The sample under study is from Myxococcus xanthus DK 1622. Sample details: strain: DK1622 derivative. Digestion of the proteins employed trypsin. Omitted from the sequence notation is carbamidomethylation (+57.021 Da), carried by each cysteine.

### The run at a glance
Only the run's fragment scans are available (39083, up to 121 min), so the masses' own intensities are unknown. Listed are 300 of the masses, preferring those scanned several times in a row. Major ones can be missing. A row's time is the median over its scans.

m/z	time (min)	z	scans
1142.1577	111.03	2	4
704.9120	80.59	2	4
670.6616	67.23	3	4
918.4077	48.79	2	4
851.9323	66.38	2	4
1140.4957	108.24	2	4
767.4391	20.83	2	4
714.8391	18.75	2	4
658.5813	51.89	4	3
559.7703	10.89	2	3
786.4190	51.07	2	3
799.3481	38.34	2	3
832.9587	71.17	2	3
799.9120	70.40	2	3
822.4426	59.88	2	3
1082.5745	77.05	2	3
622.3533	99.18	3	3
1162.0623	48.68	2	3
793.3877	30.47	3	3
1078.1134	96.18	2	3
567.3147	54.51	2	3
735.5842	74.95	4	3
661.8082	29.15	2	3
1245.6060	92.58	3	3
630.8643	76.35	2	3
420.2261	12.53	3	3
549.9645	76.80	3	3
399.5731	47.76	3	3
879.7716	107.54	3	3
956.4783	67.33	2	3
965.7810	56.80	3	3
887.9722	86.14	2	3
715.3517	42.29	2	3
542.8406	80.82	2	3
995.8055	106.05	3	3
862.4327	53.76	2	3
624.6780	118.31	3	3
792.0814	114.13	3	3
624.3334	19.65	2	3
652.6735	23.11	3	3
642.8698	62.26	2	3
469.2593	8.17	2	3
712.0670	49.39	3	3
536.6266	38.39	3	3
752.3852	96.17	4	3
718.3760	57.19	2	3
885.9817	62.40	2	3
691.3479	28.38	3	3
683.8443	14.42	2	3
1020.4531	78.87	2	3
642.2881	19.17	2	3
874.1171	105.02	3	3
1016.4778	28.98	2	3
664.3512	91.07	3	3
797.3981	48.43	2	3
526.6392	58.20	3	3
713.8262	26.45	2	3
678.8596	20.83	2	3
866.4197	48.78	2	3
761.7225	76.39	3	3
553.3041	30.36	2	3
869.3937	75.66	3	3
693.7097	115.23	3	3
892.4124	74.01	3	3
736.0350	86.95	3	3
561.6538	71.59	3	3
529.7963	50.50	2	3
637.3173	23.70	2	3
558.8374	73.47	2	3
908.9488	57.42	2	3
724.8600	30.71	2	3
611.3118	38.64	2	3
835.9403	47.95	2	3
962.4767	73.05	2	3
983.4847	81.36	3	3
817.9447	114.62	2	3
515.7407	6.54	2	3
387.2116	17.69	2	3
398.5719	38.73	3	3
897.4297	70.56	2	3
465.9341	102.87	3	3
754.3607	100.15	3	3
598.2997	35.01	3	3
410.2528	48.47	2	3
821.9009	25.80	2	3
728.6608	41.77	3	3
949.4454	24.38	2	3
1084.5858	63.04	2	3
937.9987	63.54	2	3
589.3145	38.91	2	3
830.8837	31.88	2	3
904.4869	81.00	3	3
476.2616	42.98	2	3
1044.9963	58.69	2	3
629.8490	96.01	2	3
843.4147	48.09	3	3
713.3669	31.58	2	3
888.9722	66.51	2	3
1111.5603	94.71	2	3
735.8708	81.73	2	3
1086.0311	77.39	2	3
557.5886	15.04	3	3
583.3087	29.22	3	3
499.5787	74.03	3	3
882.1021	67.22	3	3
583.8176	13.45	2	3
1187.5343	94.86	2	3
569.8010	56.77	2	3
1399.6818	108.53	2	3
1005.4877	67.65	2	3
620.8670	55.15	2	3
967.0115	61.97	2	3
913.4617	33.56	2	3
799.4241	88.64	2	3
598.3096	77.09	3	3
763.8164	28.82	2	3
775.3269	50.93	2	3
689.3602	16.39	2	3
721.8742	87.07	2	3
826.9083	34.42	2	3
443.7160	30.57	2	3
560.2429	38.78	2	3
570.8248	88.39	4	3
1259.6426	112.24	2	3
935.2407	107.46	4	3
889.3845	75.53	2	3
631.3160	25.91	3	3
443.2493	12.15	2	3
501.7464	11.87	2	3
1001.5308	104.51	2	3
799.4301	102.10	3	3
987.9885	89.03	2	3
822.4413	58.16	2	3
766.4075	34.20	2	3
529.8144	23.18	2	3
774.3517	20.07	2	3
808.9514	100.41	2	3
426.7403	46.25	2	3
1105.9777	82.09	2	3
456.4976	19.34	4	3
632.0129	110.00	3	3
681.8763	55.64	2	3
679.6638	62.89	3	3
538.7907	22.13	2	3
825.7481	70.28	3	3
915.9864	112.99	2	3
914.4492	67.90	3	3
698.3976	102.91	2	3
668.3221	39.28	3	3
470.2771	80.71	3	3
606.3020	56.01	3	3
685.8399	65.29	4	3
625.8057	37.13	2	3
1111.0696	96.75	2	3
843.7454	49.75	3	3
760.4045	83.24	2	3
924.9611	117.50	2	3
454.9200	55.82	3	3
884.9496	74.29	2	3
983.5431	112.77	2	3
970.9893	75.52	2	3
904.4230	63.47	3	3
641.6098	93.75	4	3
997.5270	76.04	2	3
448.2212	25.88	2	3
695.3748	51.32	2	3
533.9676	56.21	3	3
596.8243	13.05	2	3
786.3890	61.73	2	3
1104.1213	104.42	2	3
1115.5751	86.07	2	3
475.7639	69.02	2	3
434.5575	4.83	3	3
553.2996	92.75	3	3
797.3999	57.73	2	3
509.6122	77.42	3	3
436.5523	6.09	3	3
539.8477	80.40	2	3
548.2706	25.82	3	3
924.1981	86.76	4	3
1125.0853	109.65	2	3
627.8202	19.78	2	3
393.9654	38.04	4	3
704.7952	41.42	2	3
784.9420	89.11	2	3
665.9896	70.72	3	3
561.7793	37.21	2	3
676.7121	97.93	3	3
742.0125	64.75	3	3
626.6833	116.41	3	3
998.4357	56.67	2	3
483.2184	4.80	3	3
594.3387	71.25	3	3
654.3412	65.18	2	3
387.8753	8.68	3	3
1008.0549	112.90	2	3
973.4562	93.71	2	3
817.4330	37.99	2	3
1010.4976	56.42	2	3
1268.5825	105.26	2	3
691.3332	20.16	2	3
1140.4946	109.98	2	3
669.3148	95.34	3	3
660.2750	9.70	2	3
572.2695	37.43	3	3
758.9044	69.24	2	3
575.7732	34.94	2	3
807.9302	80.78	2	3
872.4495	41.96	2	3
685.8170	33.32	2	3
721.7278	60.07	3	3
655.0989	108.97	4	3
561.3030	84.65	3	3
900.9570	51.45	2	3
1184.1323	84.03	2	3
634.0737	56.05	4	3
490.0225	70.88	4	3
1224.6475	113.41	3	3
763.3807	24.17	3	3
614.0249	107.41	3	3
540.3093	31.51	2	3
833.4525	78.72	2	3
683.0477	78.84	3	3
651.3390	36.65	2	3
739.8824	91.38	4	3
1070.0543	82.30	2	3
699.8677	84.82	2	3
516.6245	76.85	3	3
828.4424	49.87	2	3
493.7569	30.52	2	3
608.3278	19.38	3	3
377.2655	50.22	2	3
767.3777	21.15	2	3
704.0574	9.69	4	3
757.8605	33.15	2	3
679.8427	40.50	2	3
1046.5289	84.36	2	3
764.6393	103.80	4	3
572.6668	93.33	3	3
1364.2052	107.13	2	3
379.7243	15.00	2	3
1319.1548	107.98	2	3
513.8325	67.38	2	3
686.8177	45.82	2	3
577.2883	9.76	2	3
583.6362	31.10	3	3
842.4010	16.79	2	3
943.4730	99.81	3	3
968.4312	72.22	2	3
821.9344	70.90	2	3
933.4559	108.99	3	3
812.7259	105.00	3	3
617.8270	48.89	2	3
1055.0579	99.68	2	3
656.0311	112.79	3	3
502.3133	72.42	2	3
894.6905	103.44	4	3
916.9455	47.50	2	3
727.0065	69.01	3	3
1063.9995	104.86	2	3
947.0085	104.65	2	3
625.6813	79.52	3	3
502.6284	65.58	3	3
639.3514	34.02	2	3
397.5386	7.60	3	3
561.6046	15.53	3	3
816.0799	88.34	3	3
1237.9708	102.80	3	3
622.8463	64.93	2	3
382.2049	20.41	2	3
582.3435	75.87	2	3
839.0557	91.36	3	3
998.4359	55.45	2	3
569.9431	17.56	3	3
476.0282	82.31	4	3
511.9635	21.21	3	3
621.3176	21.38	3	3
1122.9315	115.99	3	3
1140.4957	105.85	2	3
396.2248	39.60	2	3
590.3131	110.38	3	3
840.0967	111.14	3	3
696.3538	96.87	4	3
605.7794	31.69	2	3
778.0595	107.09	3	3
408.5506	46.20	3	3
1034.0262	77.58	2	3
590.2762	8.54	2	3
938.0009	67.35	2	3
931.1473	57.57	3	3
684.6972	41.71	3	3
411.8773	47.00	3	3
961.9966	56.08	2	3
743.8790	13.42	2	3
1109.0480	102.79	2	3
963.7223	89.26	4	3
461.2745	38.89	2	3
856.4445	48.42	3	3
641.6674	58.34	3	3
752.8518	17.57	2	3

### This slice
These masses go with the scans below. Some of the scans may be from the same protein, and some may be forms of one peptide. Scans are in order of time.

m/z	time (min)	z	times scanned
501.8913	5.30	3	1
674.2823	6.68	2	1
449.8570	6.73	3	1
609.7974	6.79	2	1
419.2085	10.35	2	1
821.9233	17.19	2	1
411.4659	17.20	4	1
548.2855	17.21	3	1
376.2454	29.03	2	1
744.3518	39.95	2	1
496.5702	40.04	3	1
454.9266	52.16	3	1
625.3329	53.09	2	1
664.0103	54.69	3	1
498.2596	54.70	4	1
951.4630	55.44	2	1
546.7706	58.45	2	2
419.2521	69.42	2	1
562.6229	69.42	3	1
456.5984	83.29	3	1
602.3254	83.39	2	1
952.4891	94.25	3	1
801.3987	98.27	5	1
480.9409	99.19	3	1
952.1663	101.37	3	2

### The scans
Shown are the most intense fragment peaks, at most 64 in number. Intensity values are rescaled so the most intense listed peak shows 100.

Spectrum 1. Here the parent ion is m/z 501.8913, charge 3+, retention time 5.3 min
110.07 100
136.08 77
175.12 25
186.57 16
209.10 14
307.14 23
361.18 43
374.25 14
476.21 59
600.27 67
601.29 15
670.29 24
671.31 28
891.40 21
Rank 1: REQADAYGHDGER 99%
From: Metal-dependent carboxypeptidase (MXAN_5988, Q1CZQ0)
Labelled peaks:
  175.12 y1
  361.18 y3
  476.21 y4
  307.14 y5^2
  670.29 y6
  600.27 b5
  671.31 b6
  891.40 b8
  110.07 imm H
  136.08 imm Y

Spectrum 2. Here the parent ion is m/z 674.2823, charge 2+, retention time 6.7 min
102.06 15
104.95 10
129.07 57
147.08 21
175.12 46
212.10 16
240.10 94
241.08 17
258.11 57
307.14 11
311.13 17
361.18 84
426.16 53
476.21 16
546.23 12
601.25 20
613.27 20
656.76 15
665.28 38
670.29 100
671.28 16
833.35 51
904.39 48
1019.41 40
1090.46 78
Against scan 1, the neutral mass is about 156.10 Da lighter. Recurring here: that scan's y1, y3, y4 and y6.
Rank 1: EQADAYGHDGER 99%
From: Metal-dependent carboxypeptidase (MXAN_5988, Q1CZQ0)
Labelled peaks:
  175.12 y1
  361.18 y3
  476.21 y4
  613.27 y5
  670.29 y6
  833.35 y7
  904.39 y8
  1019.41 y9
  1090.46 y10
  258.11 b2
  601.25 y11-NH3^2
  240.10 b2-H2O
  241.08 b2-NH3
  311.13 b3-H2O
  426.16 b4-H2O
  102.06 a1
  665.28 p-H2O^2

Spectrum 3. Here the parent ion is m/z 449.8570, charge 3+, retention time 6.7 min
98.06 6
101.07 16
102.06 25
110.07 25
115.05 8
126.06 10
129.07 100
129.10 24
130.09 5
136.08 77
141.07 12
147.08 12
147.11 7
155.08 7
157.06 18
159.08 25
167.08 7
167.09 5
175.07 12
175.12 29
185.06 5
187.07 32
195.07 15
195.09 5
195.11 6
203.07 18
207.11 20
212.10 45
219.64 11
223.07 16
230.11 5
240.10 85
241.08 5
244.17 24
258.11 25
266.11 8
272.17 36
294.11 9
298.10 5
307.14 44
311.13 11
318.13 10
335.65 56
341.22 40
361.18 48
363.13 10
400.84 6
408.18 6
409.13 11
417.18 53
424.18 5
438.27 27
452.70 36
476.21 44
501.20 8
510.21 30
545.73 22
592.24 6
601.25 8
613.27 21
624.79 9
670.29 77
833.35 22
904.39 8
The same neutral mass as scan 2, at another charge and at about the same time. The peaks in common include that scan's b2, y1, y3, y4, y5, y6, y7 and y8.
Rank 1: EQADAYGHDGER 99%
From: Metal-dependent carboxypeptidase (MXAN_5988, Q1CZQ0)
Labelled peaks:
  175.12 y1
  361.18 y3
  476.21 y4
  613.27 y5
  307.14 y5^2
  670.29 y6
  335.65 y6^2
  833.35 y7
  417.18 y7^2
  904.39 y8
  452.70 y8^2
  510.21 y9^2
  545.73 y10^2
  258.11 b2
  408.18 y7-H2O^2
  501.20 y9-H2O^2
  601.25 y11-NH3^2
  240.10 b2-H2O
  241.08 b2-NH3
  311.13 b3-H2O
  102.06 a1
  230.11 a2
  159.08 int AD-CO
  167.09 int GH-CO
  187.07 int AD
  195.09 int GH
  101.07 imm Q
  110.07 imm H
  136.08 imm Y

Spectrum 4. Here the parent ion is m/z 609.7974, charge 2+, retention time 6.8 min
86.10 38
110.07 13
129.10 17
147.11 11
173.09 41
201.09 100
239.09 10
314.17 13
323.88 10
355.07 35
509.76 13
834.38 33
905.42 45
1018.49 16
Rank 1: AELAGDEKEEK 90%
From: Lipoprotein (MXAN_1325, Q1DCP1)
Labelled peaks:
  147.11 y1
  834.38 y7
  905.42 y8
  509.76 y9^2
  201.09 b2
  314.17 b3
  129.10 y1-H2O
  173.09 a2
  86.10 imm L/I

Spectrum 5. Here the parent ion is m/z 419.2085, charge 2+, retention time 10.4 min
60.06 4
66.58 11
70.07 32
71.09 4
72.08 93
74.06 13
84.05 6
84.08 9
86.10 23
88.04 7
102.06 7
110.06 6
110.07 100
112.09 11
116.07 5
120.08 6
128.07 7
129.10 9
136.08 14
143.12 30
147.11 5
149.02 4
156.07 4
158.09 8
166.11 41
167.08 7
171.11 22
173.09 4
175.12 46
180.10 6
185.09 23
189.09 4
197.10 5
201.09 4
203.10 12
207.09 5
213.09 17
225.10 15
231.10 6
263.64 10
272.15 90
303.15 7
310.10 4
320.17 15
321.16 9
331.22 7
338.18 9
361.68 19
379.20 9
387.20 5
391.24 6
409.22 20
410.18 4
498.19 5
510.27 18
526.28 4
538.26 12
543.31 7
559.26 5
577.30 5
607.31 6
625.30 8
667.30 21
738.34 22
Rank 1: VAEEAYR 99%
From: Winged helix DNA-binding domain-containing protein (MXAN_5528, Q1D102)
Labelled peaks:
  175.12 y1
  338.18 y2
  409.22 y3
  538.26 y4
  667.30 y5
  738.34 y6
  171.11 b2
  158.09 y1-NH3
  320.17 y2-H2O
  321.16 y2-NH3
  143.12 a2
  72.08 imm V
  84.05 imm E-H2O
  102.06 imm E
  112.09 imm R-NH3
  136.08 imm Y

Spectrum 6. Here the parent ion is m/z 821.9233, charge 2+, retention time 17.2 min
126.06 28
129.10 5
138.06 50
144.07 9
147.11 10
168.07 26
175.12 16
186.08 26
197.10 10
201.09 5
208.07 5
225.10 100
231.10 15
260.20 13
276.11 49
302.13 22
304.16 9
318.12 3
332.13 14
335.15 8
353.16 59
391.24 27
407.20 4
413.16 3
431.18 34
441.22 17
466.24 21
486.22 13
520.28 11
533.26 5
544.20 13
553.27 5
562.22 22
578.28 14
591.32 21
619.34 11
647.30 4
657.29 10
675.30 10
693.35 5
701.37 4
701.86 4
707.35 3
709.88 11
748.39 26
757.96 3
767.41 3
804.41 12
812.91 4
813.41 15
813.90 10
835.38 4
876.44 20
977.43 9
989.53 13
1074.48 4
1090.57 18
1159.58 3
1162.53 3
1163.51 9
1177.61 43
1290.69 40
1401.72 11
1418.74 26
Rank 1: SHQLSTLQGLHHER 99%
From: Metal-dependent carboxypeptidase (MXAN_5988, Q1CZQ0)
Labelled peaks:
  175.12 y1
  304.16 y2
  441.22 y3
  578.28 y4
  748.39 y6
  876.44 y7
  989.53 y8
  1090.57 y9
  1177.61 y10
  1290.69 y11
  1418.74 y12
  709.88 y12^2
  225.10 b2
  353.16 b3
  466.24 b4
  553.27 b5
  767.41 b7
  1401.72 y12-NH3
  701.37 y12-NH3^2
  335.15 b3-H2O
  197.10 a2
  812.91 p-H2O^2
  813.41 p-NH3^2

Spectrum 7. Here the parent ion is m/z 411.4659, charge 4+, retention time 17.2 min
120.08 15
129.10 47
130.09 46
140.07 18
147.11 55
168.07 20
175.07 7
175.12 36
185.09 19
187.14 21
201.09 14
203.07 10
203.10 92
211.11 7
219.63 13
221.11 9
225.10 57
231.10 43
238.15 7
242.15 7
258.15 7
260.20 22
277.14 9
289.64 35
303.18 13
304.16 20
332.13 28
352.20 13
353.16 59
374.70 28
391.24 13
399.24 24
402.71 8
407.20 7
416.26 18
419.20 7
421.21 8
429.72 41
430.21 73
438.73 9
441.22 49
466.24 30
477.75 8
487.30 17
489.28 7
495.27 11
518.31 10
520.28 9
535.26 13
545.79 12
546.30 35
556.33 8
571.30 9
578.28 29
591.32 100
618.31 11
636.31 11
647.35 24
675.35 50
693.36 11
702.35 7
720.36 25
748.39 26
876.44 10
The same neutral mass as scan 6, in a different charge state and at about the same time. Shared peaks include that scan's b3, b4, y1, y2, y3, y4, y6 and y7.
Rank 1: SHQLSTLQGLHHER 99%
From: Metal-dependent carboxypeptidase (MXAN_5988, Q1CZQ0)
Labelled peaks:
  175.12 y1
  304.16 y2
  441.22 y3
  221.11 y3^2
  578.28 y4
  289.64 y4^2
  748.39 y6
  374.70 y6^2
  876.44 y7
  438.73 y7^2
  495.27 y8^2
  545.79 y9^2
  225.10 b2
  353.16 b3
  466.24 b4
  277.14 b5^2
  429.72 y7-H2O^2
  430.21 y7-NH3^2
  535.26 b5-H2O
  636.31 b6-H2O
Looks chimeric with: TEAEMLK, 2+, precursor 411.21. Ions: y1 147.11, b2 231.10, y2 260.20, y3 391.24, y4 520.28, y5 591.32, y6 720.36

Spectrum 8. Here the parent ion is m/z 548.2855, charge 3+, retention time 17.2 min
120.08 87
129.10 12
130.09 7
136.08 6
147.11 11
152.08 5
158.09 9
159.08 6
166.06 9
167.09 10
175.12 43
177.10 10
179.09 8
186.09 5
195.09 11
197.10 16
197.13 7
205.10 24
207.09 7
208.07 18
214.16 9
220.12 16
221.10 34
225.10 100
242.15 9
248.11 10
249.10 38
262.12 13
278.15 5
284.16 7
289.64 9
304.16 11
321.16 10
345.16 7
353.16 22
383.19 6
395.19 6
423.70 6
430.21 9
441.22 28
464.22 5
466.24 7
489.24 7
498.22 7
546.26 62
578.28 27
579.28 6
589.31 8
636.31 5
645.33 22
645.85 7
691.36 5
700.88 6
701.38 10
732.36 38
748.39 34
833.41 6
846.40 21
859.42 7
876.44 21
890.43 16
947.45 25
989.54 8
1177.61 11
The same neutral mass as scan 7, at another charge and at about the same time. Shared peaks include that scan's b4, y1, y2, y3, y4, y4^2, y6 and y7.
Rank 1: SHQLSTLQGLHHER 99%
From: Metal-dependent carboxypeptidase (MXAN_5988, Q1CZQ0)
Labelled peaks:
  175.12 y1
  304.16 y2
  441.22 y3
  578.28 y4
  289.64 y4^2
  691.36 y5
  748.39 y6
  876.44 y7
  1177.61 y10
  589.31 y10^2
  645.85 y11^2
  225.10 b2
  353.16 b3
  466.24 b4
  158.09 y1-NH3
  859.42 y7-NH3
  430.21 y7-NH3^2
  700.88 y12-H2O^2
  207.09 b2-H2O
  636.31 b6-H2O
  197.10 a2
Looks chimeric with: FGGTSVGNAER, 2+, precursor 547.77. Ions: b2 205.10, b3 262.12, y4 489.24, y5 546.26, y6 645.33, y7 732.36, y8 833.41, y9 890.43, y10 947.45

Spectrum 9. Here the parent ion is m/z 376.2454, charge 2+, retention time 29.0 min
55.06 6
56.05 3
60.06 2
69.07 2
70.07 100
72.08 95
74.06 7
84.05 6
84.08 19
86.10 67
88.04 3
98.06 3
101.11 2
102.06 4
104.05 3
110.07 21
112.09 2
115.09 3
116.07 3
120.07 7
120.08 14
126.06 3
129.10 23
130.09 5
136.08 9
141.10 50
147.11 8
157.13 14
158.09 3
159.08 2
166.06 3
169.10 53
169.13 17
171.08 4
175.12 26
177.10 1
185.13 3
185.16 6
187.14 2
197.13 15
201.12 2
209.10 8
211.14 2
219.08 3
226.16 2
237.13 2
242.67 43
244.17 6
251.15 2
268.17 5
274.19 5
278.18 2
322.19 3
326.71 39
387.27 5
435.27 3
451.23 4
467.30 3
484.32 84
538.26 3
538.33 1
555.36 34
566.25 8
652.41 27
Rank 1: VPAPLVR 99%
From: Metal-dependent carboxypeptidase (MXAN_5988, Q1CZQ0)
Labelled peaks:
  175.12 y1
  274.19 y2
  387.27 y3
  484.32 y4
  242.67 y4^2
  555.36 y5
  278.18 y5^2
  652.41 y6
  326.71 y6^2
  197.13 b2
  268.17 b3
  158.09 y1-NH3
  467.30 y4-NH3
  538.33 y5-NH3
  169.13 a2
  141.10 int PA-CO
  169.10 int PA
  211.14 int PL
  70.07 imm P
  72.08 imm V
  86.10 imm L/I
  112.09 imm R-NH3

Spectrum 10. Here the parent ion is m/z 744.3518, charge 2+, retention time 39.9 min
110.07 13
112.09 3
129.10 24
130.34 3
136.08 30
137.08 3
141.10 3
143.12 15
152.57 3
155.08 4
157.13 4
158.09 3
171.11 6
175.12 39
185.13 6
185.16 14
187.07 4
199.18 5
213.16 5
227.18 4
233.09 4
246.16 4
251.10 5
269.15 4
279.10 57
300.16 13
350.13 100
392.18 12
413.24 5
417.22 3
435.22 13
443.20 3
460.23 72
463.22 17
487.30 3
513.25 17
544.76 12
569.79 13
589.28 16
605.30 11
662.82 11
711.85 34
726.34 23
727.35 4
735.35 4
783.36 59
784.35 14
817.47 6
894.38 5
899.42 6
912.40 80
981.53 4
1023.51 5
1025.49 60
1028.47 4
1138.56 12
Rank 1: YDALLEGHEPGMR 99%
From: Metal-dependent carboxypeptidase (MXAN_5988, Q1CZQ0)
Labelled peaks:
  175.12 y1
  460.23 y4
  589.28 y5
  726.34 y6
  783.36 y7
  392.18 y7^2
  912.40 y8
  1025.49 y9
  513.25 y9^2
  1138.56 y10
  569.79 y10^2
  605.30 y11^2
  662.82 y12^2
  279.10 b2
  350.13 b3
  463.22 b4
  899.42 b8
  1028.47 b9
  158.09 y1-NH3
  443.20 y4-NH3
  894.38 y8-H2O
  251.10 a2
  435.22 a4
  735.35 p-H2O^2
  155.08 int PG
  157.13 int AL-CO
  185.13 int AL
  187.07 int DA
  199.18 int LL-CO
  227.18 int LL
  300.16 int DAL
  413.24 int DALL
  110.07 imm H
  112.09 imm R-NH3
  136.08 imm Y

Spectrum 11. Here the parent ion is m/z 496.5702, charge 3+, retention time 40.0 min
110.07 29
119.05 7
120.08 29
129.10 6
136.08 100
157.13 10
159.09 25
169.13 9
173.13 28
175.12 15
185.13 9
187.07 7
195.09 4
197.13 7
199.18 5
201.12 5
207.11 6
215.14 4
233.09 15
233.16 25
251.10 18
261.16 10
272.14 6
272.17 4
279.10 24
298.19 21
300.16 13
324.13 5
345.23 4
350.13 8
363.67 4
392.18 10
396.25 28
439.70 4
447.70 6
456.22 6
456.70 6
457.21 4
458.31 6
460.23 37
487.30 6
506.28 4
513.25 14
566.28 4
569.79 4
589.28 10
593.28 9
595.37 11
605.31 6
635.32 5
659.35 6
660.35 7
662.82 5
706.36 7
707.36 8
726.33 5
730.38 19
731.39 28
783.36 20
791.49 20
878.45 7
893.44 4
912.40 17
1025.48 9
Same neutral mass as scan 10, in a different charge state and at about the same time. Shared peaks include that scan's y7, y7^2, y8, y9, y9^2, y10^2, y11^2 and y12^2.
Rank 1: YDALLEGHEPGMR 99%
From: Metal-dependent carboxypeptidase (MXAN_5988, Q1CZQ0)
Labelled peaks:
  175.12 y1
  460.23 y4
  589.28 y5
  726.33 y6
  363.67 y6^2
  783.36 y7
  392.18 y7^2
  912.40 y8
  456.70 y8^2
  1025.48 y9
  513.25 y9^2
  569.79 y10^2
  605.31 y11^2
  662.82 y12^2
  279.10 b2
  350.13 b3
  447.70 y8-H2O^2
  251.10 a2
  157.13 int AL-CO
  185.13 int AL
  187.07 int DA
  195.09 int GH
  300.16 int DAL
  324.13 int EGH
  110.07 imm H
  136.08 imm Y

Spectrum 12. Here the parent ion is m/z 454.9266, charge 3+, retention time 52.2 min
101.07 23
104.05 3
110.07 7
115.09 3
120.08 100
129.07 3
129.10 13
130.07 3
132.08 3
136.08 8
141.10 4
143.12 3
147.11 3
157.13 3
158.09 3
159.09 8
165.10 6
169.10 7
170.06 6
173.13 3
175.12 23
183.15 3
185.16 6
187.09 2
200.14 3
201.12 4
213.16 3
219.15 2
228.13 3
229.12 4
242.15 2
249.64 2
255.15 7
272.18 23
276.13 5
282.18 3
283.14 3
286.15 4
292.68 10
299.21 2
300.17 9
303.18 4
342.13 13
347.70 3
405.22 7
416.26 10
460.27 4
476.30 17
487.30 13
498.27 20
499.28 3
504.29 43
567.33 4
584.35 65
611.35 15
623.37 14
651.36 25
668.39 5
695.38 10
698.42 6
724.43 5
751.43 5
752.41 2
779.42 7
Rank 1: RFTVFQPALQR 99%
From: Metal-dependent carboxypeptidase (MXAN_5988, Q1CZQ0)
Labelled peaks:
  175.12 y1
  303.18 y2
  416.26 y3
  487.30 y4
  584.35 y5
  292.68 y5^2
  405.22 b3
  504.29 b4
  651.36 b5
  779.42 b6
  158.09 y1-NH3
  286.15 y2-NH3
  567.33 y5-NH3
  695.38 y6-NH3
  476.30 a4
  623.37 a5
  141.10 int PA-CO
  169.10 int PA
  173.13 int TV-CO
  201.12 int TV
  242.15 int LQ
  276.13 int FQ
  282.18 int PAL
  101.07 imm Q
  120.08 imm F

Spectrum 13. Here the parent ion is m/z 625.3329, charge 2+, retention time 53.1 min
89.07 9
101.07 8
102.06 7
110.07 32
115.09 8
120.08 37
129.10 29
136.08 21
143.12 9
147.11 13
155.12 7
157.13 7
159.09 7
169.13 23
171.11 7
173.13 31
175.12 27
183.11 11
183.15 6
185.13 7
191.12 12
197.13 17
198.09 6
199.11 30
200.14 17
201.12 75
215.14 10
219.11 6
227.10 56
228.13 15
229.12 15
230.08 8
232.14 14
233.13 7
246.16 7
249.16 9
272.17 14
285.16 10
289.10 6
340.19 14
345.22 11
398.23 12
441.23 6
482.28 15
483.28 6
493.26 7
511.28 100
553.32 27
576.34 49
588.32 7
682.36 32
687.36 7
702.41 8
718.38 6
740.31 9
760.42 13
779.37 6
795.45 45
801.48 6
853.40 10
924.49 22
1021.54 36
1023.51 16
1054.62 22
Rank 1: DLPELEAHLGR 99%
From: Metal-dependent carboxypeptidase (MXAN_5988, Q1CZQ0)
Labelled peaks:
  175.12 y1
  232.14 y2
  345.22 y3
  482.28 y4
  553.32 y5
  682.36 y6
  795.45 y7
  398.23 y7^2
  924.49 y8
  1021.54 y9
  511.28 y9^2
  229.12 b2
  201.12 a2
  143.12 int LG-CO
  171.11 int LG
  199.11 int PE-CO
  227.10 int PE
  340.19 int LPE
  102.06 imm E
  110.07 imm H

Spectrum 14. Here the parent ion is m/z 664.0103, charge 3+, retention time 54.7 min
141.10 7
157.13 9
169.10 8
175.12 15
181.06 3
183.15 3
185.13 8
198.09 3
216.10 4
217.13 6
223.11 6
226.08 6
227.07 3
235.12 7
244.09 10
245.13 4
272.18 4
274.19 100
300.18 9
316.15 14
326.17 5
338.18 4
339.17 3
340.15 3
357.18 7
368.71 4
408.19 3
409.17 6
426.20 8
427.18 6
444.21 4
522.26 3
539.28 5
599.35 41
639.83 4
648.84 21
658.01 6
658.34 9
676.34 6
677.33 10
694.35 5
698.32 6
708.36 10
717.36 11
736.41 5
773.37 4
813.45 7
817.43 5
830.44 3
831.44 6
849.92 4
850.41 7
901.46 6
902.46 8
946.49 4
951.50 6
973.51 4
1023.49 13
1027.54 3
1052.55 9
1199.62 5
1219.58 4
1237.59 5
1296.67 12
Rank 1: QDLSIHPFTGGTHPLDVR 99%
From: Metal-dependent carboxypeptidase (MXAN_5988, Q1CZQ0)
Labelled peaks:
  175.12 y1
  274.19 y2
  599.35 y5
  736.41 y6
  368.71 y6^2
  951.50 y9
  1052.55 y10
  1199.62 y11
  1296.67 y12
  648.84 y12^2
  244.09 b2
  357.18 b3
  444.21 b4
  694.35 b6
  639.83 y12-H2O^2
  708.36 y13-H2O^2
  226.08 b2-H2O
  227.07 b2-NH3
  339.17 b3-H2O
  340.15 b3-NH3
  426.20 b4-H2O
  427.18 b4-NH3
  539.28 b5-H2O
  676.34 b6-H2O
  677.33 b6-NH3
  1237.59 b12-NH3
  849.92 b16-H2O^2
  850.41 b16-NH3^2
  216.10 a2
  658.01 p-H2O^3
  658.34 p-NH3^3
  217.13 int PF-CO
  235.12 int HP
  245.13 int PF
  316.15 int DLS
  326.17 int PLD
  338.18 int SIH

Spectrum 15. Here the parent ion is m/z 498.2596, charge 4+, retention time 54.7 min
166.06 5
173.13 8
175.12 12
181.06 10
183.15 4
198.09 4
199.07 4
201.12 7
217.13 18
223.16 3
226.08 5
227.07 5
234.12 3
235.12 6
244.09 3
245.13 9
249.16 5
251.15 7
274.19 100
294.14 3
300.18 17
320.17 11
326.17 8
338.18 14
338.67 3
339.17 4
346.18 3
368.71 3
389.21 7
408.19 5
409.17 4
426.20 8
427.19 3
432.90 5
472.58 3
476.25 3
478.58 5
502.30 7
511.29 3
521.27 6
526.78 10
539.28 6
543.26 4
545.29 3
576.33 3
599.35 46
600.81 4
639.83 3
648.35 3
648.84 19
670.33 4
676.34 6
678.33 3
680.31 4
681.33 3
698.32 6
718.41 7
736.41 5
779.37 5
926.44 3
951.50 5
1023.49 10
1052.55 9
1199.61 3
The same neutral mass as scan 14, in a different charge state and at about the same time. Shared peaks include that scan's y2, y5, y6, y6^2, y9, y10, y11 and y12^2.
Rank 1: QDLSIHPFTGGTHPLDVR 99%
From: Metal-dependent carboxypeptidase (MXAN_5988, Q1CZQ0)
Labelled peaks:
  175.12 y1
  274.19 y2
  389.21 y3
  502.30 y4
  599.35 y5
  300.18 y5^2
  736.41 y6
  368.71 y6^2
  951.50 y9
  476.25 y9^2
  1052.55 y10
  526.78 y10^2
  1199.61 y11
  648.84 y12^2
  432.90 y12^3
  478.58 y13^3
  545.29 y15^3
  244.09 b2
  639.83 y12-H2O^2
  226.08 b2-H2O
  227.07 b2-NH3
  426.20 b4-H2O
  427.19 b4-NH3
  539.28 b5-H2O
  676.34 b6-H2O
  338.67 b6-H2O^2
  173.13 int LS-CO
  201.12 int LS
  217.13 int PF-CO
  223.16 int IH-CO
  235.12 int HP
  245.13 int PF
  251.15 int IH
  320.17 int SIH-H2O
  326.17 int PLD
  338.18 int SIH
  346.18 int PFT

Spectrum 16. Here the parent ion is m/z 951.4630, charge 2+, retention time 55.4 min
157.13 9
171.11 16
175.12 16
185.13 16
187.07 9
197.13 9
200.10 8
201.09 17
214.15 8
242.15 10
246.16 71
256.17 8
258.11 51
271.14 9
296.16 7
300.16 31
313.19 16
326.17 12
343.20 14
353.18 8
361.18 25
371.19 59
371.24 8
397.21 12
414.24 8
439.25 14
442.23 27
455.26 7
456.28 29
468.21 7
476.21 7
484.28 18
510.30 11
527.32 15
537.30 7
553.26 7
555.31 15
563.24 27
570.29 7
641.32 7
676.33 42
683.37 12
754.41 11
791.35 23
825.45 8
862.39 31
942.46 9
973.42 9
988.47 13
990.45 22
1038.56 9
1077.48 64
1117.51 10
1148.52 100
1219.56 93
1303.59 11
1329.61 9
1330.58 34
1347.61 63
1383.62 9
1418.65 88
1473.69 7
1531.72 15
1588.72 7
Rank 1: LGEALAQAASQADLSDDAR 99%
From: Metal-dependent carboxypeptidase (MXAN_5988, Q1CZQ0)
Labelled peaks:
  175.12 y1
  246.16 y2
  361.18 y3
  476.21 y4
  563.24 y5
  676.33 y6
  791.35 y7
  862.39 y8
  990.45 y9
  1077.48 y10
  1148.52 y11
  1219.56 y12
  1347.61 y13
  1418.65 y14
  171.11 b2
  300.16 b3
  371.19 b4
  484.28 b5
  555.31 b6
  683.37 b7
  754.41 b8
  825.45 b9
  973.42 y9-NH3
  1329.61 y13-H2O
  1330.58 y13-NH3
  353.18 b4-H2O
  537.30 b6-H2O
  343.20 a4
  456.28 a5
  527.32 a6
  942.46 p-H2O^2
  157.13 int AL-CO
  185.13 int AL
  187.07 int GE
  200.10 int AQ
  201.09 int EA
  256.17 int ALA
  258.11 int GEA
  271.14 int AQA
  313.19 int LAQ

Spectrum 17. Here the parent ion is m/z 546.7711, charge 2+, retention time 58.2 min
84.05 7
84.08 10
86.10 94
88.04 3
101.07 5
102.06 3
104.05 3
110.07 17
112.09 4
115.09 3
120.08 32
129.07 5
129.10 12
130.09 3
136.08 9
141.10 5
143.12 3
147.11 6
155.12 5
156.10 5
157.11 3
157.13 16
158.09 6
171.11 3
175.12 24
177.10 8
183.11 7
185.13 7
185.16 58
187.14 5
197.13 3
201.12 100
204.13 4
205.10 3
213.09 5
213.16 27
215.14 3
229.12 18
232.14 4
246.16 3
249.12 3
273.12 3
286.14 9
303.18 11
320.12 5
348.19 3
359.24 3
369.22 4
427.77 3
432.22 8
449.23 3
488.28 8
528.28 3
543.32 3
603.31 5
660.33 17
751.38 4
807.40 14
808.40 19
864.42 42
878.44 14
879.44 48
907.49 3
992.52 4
Rank 1: DIGFDLEAGR 99%
From: Metal-dependent carboxypeptidase (MXAN_5988, Q1CZQ0)
Labelled peaks:
  175.12 y1
  232.14 y2
  303.18 y3
  432.22 y4
  660.33 y6
  807.40 y7
  864.42 y8
  229.12 b2
  286.14 b3
  157.11 y1-H2O
  158.09 y1-NH3
  528.28 y5-NH3
  88.04 a1
  201.12 a2
  101.07 int AG-CO
  129.07 int AG
  143.12 int IG-CO
  171.11 int IG
  177.10 int GF-CO
  205.10 int GF
  320.12 int GFD
  84.05 imm E-H2O
  86.10 imm L/I
  102.06 imm E
  112.09 imm R-NH3
  120.08 imm F
Looks chimeric with: VLAGFDELAR, 2+, precursor 545.80. Ions: b2 213.16, y2 246.16, y3 359.24, y4 488.28, b6 603.31, y8 878.44

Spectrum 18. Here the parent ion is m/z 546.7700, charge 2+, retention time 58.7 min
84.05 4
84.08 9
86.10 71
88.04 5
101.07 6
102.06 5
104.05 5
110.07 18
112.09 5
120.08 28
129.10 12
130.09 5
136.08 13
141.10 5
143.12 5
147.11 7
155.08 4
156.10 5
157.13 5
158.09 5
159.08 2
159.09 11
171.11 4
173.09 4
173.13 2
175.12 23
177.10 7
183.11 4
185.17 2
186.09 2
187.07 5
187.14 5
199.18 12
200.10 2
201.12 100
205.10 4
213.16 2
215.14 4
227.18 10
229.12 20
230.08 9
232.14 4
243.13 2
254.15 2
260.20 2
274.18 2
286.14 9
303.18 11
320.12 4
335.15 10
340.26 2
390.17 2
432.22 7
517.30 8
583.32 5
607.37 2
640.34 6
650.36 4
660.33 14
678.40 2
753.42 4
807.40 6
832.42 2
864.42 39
Same precursor as scan 17. Recurring here: scan 17's b3, y1, y2, y3, y4, y6, y7 and y8.
Rank 1: DIGFDLEAGR 99%
From: Metal-dependent carboxypeptidase (MXAN_5988, Q1CZQ0)
Labelled peaks:
  175.12 y1
  232.14 y2
  303.18 y3
  432.22 y4
  660.33 y6
  807.40 y7
  864.42 y8
  229.12 b2
  286.14 b3
  158.09 y1-NH3
  88.04 a1
  201.12 a2
  143.12 int IG-CO
  171.11 int IG
  177.10 int GF-CO
  205.10 int GF
  215.14 int LE-CO
  243.13 int LE
  320.12 int GFD
  84.05 imm E-H2O
  86.10 imm L/I
  102.06 imm E
  112.09 imm R-NH3
  120.08 imm F

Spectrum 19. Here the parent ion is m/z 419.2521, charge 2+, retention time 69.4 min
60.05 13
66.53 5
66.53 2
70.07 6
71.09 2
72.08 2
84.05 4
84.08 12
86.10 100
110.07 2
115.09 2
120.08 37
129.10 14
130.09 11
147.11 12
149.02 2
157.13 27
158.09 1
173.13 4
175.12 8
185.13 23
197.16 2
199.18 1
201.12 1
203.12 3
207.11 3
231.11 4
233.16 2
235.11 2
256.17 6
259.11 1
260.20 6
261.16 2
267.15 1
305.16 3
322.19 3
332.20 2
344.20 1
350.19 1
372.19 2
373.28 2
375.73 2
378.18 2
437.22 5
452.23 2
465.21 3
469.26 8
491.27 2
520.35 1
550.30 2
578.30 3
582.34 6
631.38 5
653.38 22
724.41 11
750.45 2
Rank 1: LAALFFR 50%; or LAAIFFR 50%
The sequence fits with Ile and with Leu.
From: Winged helix DNA-binding domain-containing protein (MXAN_5528, Q1D102)
Labelled peaks, assuming the first:
  175.12 y1
  322.19 y2
  469.26 y3
  582.34 y4
  653.38 y5
  724.41 y6
  185.13 b2
  256.17 b3
  158.09 y1-NH3
  305.16 y2-NH3
  452.23 y3-NH3
  157.13 a2
  233.16 int LF-CO
  261.16 int LF
  332.20 int ALF
  86.10 imm L/I
  120.08 imm F

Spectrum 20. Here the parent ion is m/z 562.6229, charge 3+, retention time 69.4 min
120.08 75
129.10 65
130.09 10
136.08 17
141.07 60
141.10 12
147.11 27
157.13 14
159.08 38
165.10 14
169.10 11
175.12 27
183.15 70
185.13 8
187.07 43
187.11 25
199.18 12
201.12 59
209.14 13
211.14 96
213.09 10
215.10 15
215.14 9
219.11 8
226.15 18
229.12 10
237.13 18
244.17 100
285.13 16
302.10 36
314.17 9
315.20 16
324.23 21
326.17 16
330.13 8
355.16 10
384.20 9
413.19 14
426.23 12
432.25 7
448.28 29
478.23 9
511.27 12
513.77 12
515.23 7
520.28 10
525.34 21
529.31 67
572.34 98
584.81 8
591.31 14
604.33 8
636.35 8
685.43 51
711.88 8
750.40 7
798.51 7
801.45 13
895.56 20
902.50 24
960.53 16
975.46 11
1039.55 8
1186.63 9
Rank 1: ADDVVFHTFEPLAPK 99%
From: Winged helix DNA-binding domain-containing protein (MXAN_5528, Q1D102)
Labelled peaks:
  147.11 y1
  244.17 y2
  315.20 y3
  525.34 y5
  801.45 y7
  902.50 y8
  1039.55 y9
  520.28 y9^2
  1186.63 y10
  750.40 y13^2
  187.07 b2
  302.10 b3
  129.10 y1-H2O
  130.09 y1-NH3
  226.15 y2-H2O
  511.27 y9-H2O^2
  584.81 y10-H2O^2
  159.08 a2
  314.17 int DVV
  330.13 int DDV
  384.20 int VFH
  515.23 int HTFE
  120.08 imm F

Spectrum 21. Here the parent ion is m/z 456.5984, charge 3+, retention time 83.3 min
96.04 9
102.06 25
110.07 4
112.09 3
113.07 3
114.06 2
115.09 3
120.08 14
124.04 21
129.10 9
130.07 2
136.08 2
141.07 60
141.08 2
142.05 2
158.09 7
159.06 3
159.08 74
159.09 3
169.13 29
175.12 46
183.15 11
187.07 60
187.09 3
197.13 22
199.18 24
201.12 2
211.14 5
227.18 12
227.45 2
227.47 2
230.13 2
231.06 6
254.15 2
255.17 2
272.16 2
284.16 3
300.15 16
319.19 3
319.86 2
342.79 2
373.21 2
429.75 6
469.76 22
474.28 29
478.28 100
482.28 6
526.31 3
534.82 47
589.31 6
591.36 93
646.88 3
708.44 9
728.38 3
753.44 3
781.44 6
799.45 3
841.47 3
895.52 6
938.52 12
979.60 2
Rank 1: GELLPLRDWLR 99%
From: Metal-dependent carboxypeptidase (MXAN_5988, Q1CZQ0)
Labelled peaks:
  175.12 y1
  474.28 y3
  589.31 y4
  373.21 y5^2
  429.75 y6^2
  478.28 y7^2
  534.82 y8^2
  591.36 y9^2
  187.07 b2
  300.15 b3
  158.09 y1-NH3
  728.38 y5-NH3
  841.47 y6-NH3
  938.52 y7-NH3
  469.76 y7-NH3^2
  526.31 y8-NH3^2
  646.88 y10-H2O^2
  159.08 a2
  272.16 a3
  183.15 int LP-CO
  199.18 int LL-CO
  211.14 int LP
  227.18 int LL
  482.28 int PLRD
  781.44 int PLRDWL
  102.06 imm E
  112.09 imm R-NH3
  159.09 imm W

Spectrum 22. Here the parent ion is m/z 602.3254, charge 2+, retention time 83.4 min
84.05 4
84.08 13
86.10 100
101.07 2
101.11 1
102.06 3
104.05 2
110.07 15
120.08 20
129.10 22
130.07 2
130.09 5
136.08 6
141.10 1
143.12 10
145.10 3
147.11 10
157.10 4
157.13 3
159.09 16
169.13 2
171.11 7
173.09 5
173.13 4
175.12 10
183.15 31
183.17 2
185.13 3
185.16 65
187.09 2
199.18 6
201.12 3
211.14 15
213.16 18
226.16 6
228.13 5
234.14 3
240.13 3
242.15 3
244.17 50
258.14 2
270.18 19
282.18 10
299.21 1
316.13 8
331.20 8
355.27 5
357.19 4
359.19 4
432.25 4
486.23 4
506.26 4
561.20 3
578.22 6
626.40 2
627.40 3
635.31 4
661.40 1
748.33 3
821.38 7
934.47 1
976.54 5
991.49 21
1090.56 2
Rank 1: LVGLWEFDPK 99%
From: Winged helix DNA-binding domain-containing protein (MXAN_5528, Q1D102)
Labelled peaks:
  147.11 y1
  244.17 y2
  359.19 y3
  506.26 y4
  635.31 y5
  821.38 y6
  934.47 y7
  991.49 y8
  1090.56 y9
  213.16 b2
  270.18 b3
  129.10 y1-H2O
  130.09 y1-NH3
  226.16 y2-H2O
  185.16 a2
  143.12 int GL-CO
  157.10 int VG
  171.11 int GL
  316.13 int WE
  357.19 int GLW
  486.23 int GLWE
  578.22 int WEFD
  84.05 imm E-H2O
  84.08 imm K-NH3
  86.10 imm L/I
  101.11 imm K
  102.06 imm E
  120.08 imm F
  159.09 imm W

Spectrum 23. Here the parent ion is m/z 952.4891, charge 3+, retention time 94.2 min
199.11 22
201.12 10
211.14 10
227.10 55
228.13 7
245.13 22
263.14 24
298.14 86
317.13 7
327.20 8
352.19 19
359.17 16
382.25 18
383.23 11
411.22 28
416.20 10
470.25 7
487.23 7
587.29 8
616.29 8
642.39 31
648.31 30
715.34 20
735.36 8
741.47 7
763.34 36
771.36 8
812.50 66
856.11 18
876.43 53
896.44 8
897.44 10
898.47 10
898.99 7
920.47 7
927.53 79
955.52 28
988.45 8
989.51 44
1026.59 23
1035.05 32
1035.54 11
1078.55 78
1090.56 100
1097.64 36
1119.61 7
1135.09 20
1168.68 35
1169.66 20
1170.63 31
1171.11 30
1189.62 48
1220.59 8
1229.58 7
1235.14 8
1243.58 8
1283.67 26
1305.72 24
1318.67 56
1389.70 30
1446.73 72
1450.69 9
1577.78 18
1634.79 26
Rank 1: AAFPEALSGTDLETFHAAVN[Deamidated]AVGPSLIR 99%
From: Metal-dependent carboxypeptidase (MXAN_5988, Q1CZQ0)
Labelled peaks:
  642.39 y6
  741.47 y7
  812.50 y8
  927.53 y9
  1026.59 y10
  1097.64 y11
  1168.68 y12
  1305.72 y13
  898.47 y17^2
  1035.05 y20^2
  1078.55 y21^2
  1135.09 y22^2
  1170.63 y23^2
  1235.14 y24^2
  1283.67 y25^2
  856.11 y25^3
  587.29 b6
  228.13 int AVG
  298.14 int PEA
  411.22 int PEAL

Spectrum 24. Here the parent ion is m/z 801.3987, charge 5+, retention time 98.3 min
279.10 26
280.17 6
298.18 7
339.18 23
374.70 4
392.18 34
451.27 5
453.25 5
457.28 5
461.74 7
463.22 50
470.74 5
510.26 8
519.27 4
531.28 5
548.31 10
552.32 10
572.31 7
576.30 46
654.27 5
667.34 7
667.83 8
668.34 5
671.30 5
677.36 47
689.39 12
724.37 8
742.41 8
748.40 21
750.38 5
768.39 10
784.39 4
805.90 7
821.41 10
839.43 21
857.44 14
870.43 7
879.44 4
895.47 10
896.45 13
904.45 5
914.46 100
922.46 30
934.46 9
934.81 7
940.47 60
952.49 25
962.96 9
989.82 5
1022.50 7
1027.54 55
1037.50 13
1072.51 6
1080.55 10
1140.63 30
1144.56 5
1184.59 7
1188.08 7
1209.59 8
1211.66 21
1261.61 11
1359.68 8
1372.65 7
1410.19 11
Rank 1: LTTHVDTATPFPSIFSTIHEAGHGLYEQGFAPELYR 99%
From: Metal-dependent carboxypeptidase (MXAN_5988, Q1CZQ0)
Labelled peaks:
  451.27 y3
  677.36 y5
  339.18 y5^2
  748.40 y6
  374.70 y6^2
  895.47 y7
  952.49 y8
  1080.55 y9
  1209.59 y10
  1372.65 y11
  904.45 y16^2
  1037.50 y18^2
  1144.56 y20^2
  1188.08 y21^2
  1261.61 y22^2
  1410.19 y25^2
  453.25 b4
  552.32 b5
  667.34 b6
  768.39 b7
  839.43 b8
  940.47 b9
  470.74 b9^2
  519.27 b10^2
  1184.59 b11
  298.18 b3-H2O
  750.38 b7-H2O
  821.41 b8-H2O
  922.46 b9-H2O
  461.74 b9-H2O^2
  510.26 b10-H2O^2
  463.22 int GLYE

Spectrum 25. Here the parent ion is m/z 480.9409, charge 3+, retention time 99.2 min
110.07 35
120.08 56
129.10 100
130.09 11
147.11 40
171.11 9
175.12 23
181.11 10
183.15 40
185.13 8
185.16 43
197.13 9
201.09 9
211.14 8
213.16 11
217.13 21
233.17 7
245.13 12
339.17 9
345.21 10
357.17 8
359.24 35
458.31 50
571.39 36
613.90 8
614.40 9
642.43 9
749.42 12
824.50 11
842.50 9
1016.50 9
Rank 1: ELADVAEAALVALR 90%
From: Winged helix DNA-binding domain-containing protein (MXAN_5528, Q1D102)
Labelled peaks:
  175.12 y1
  359.24 y3
  458.31 y4
  571.39 y5
  642.43 y6
  842.50 y8
  824.50 y8-H2O
  357.17 int ADVA

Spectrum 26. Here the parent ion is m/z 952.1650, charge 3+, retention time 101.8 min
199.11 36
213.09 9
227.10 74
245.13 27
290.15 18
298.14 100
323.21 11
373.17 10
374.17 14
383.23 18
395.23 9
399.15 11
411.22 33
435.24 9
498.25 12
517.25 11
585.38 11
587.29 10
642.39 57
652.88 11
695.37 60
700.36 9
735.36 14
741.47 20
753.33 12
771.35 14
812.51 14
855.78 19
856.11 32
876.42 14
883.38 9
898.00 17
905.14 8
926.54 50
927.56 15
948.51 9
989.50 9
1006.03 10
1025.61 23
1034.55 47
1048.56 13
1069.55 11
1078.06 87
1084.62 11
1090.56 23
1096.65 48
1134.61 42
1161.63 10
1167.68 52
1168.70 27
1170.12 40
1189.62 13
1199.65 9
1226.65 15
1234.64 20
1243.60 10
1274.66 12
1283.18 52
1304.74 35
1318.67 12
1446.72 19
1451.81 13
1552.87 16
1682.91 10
Relative to scan 23, this peptide measures about 0.97 Da lighter. The peaks in common include that scan's b6, y6 and y7. Moved by the same mass, divided by the ion's charge: that scan's y9 to 926.54, y10 to 1025.61, y11 to 1096.65, y13 to 1304.74, y17^2 to 898.00.
Rank 1: AAFPEALSGTDLETFHAAVNAVGPSLIR 99%
From: Metal-dependent carboxypeptidase (MXAN_5988, Q1CZQ0)
Labelled peaks:
  585.38 y5
  642.39 y6
  741.47 y7
  926.54 y9
  1025.61 y10
  1096.65 y11
  1167.68 y12
  1304.74 y13
  652.88 y13^2
  1451.81 y14
  1552.87 y15
  898.00 y17^2
  1006.03 y19^2
  1034.55 y20^2
  1078.06 y21^2
  1134.61 y22^2
  1170.12 y23^2
  1234.64 y24^2
  1283.18 y25^2
  855.78 y25^3
  290.15 b3
  587.29 b6
  700.36 b7
  1069.55 y21-NH3^2
  1274.66 y25-NH3^2
  199.11 int PE-CO
  227.10 int PE
  245.13 int FP
  298.14 int PEA
  374.17 int FPE
  411.22 int PEAL
  498.25 int PEALS
  856.11 y25^3 M+1

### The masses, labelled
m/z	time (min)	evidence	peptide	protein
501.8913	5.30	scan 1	REQADAYGHDGER	Metal-dependent carboxypeptidase (Q1CZQ0)
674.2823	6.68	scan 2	EQADAYGHDGER	Metal-dependent carboxypeptidase (Q1CZQ0)
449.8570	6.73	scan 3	EQADAYGHDGER	Metal-dependent carboxypeptidase (Q1CZQ0)
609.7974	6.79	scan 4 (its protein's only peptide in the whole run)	AELAGDEKEEK	Lipoprotein (Q1DCP1) (rests on one peptide)
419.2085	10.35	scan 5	VAEEAYR	Winged helix DNA-binding domain-containing protein (Q1D102)
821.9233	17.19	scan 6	SHQLSTLQGLHHER	Metal-dependent carboxypeptidase (Q1CZQ0)
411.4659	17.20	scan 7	SHQLSTLQGLHHER	Metal-dependent carboxypeptidase (Q1CZQ0)
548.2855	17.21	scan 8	SHQLSTLQGLHHER	Metal-dependent carboxypeptidase (Q1CZQ0)
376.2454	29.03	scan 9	VPAPLVR	Metal-dependent carboxypeptidase (Q1CZQ0)
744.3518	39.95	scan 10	YDALLEGHEPGMR	Metal-dependent carboxypeptidase (Q1CZQ0)
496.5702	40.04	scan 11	YDALLEGHEPGMR	Metal-dependent carboxypeptidase (Q1CZQ0)
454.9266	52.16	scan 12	RFTVFQPALQR	Metal-dependent carboxypeptidase (Q1CZQ0)
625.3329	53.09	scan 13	DLPELEAHLGR	Metal-dependent carboxypeptidase (Q1CZQ0)
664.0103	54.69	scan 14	QDLSIHPFTGGTHPLDVR	Metal-dependent carboxypeptidase (Q1CZQ0)
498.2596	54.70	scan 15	QDLSIHPFTGGTHPLDVR	Metal-dependent carboxypeptidase (Q1CZQ0)
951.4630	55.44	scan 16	LGEALAQAASQADLSDDAR	Metal-dependent carboxypeptidase (Q1CZQ0)
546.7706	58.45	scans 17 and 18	DIGFDLEAGR	Metal-dependent carboxypeptidase (Q1CZQ0)
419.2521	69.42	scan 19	LAALFFR (I or L uncertain)	Winged helix DNA-binding domain-containing protein (Q1D102)
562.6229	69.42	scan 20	ADDVVFHTFEPLAPK	Winged helix DNA-binding domain-containing protein (Q1D102)
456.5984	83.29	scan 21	GELLPLRDWLR	Metal-dependent carboxypeptidase (Q1CZQ0)
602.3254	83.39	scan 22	LVGLWEFDPK	Winged helix DNA-binding domain-containing protein (Q1D102)
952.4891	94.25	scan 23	AAFPEALSGTDLETFHAAVN[Deamidated]AVGPSLIR	Metal-dependent carboxypeptidase (Q1CZQ0)
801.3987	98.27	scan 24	LTTHVDTATPFPSIFSTIHEAGHGLYEQGFAPELYR	Metal-dependent carboxypeptidase (Q1CZQ0)
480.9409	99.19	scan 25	ELADVAEAALVALR	Winged helix DNA-binding domain-containing protein (Q1D102)
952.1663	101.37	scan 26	AAFPEALSGTDLETFHAAVNAVGPSLIR	Metal-dependent carboxypeptidase (Q1CZQ0)

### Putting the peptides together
- Scans 1, 2, 3, 6, 7, 8, 9, 10, 11, 12, 13, 14, 15, 16, 17, 18, 21, 23, 24 and 26: 13 peptides of Metal-dependent carboxypeptidase (MXAN_5988, Q1CZQ0). These scans cover residues 43-56, 62-80, 96-102, 123-133, 139-164, 217-280, 319-346 and 435-456 of its 501 residues.
- Scans 5, 19, 20, 22 and 25: 5 peptides of Winged helix DNA-binding domain-containing protein (MXAN_5528, Q1D102). These scans cover residues 105-111, 127-140, 227-233 and 352-376 of its 422 residues.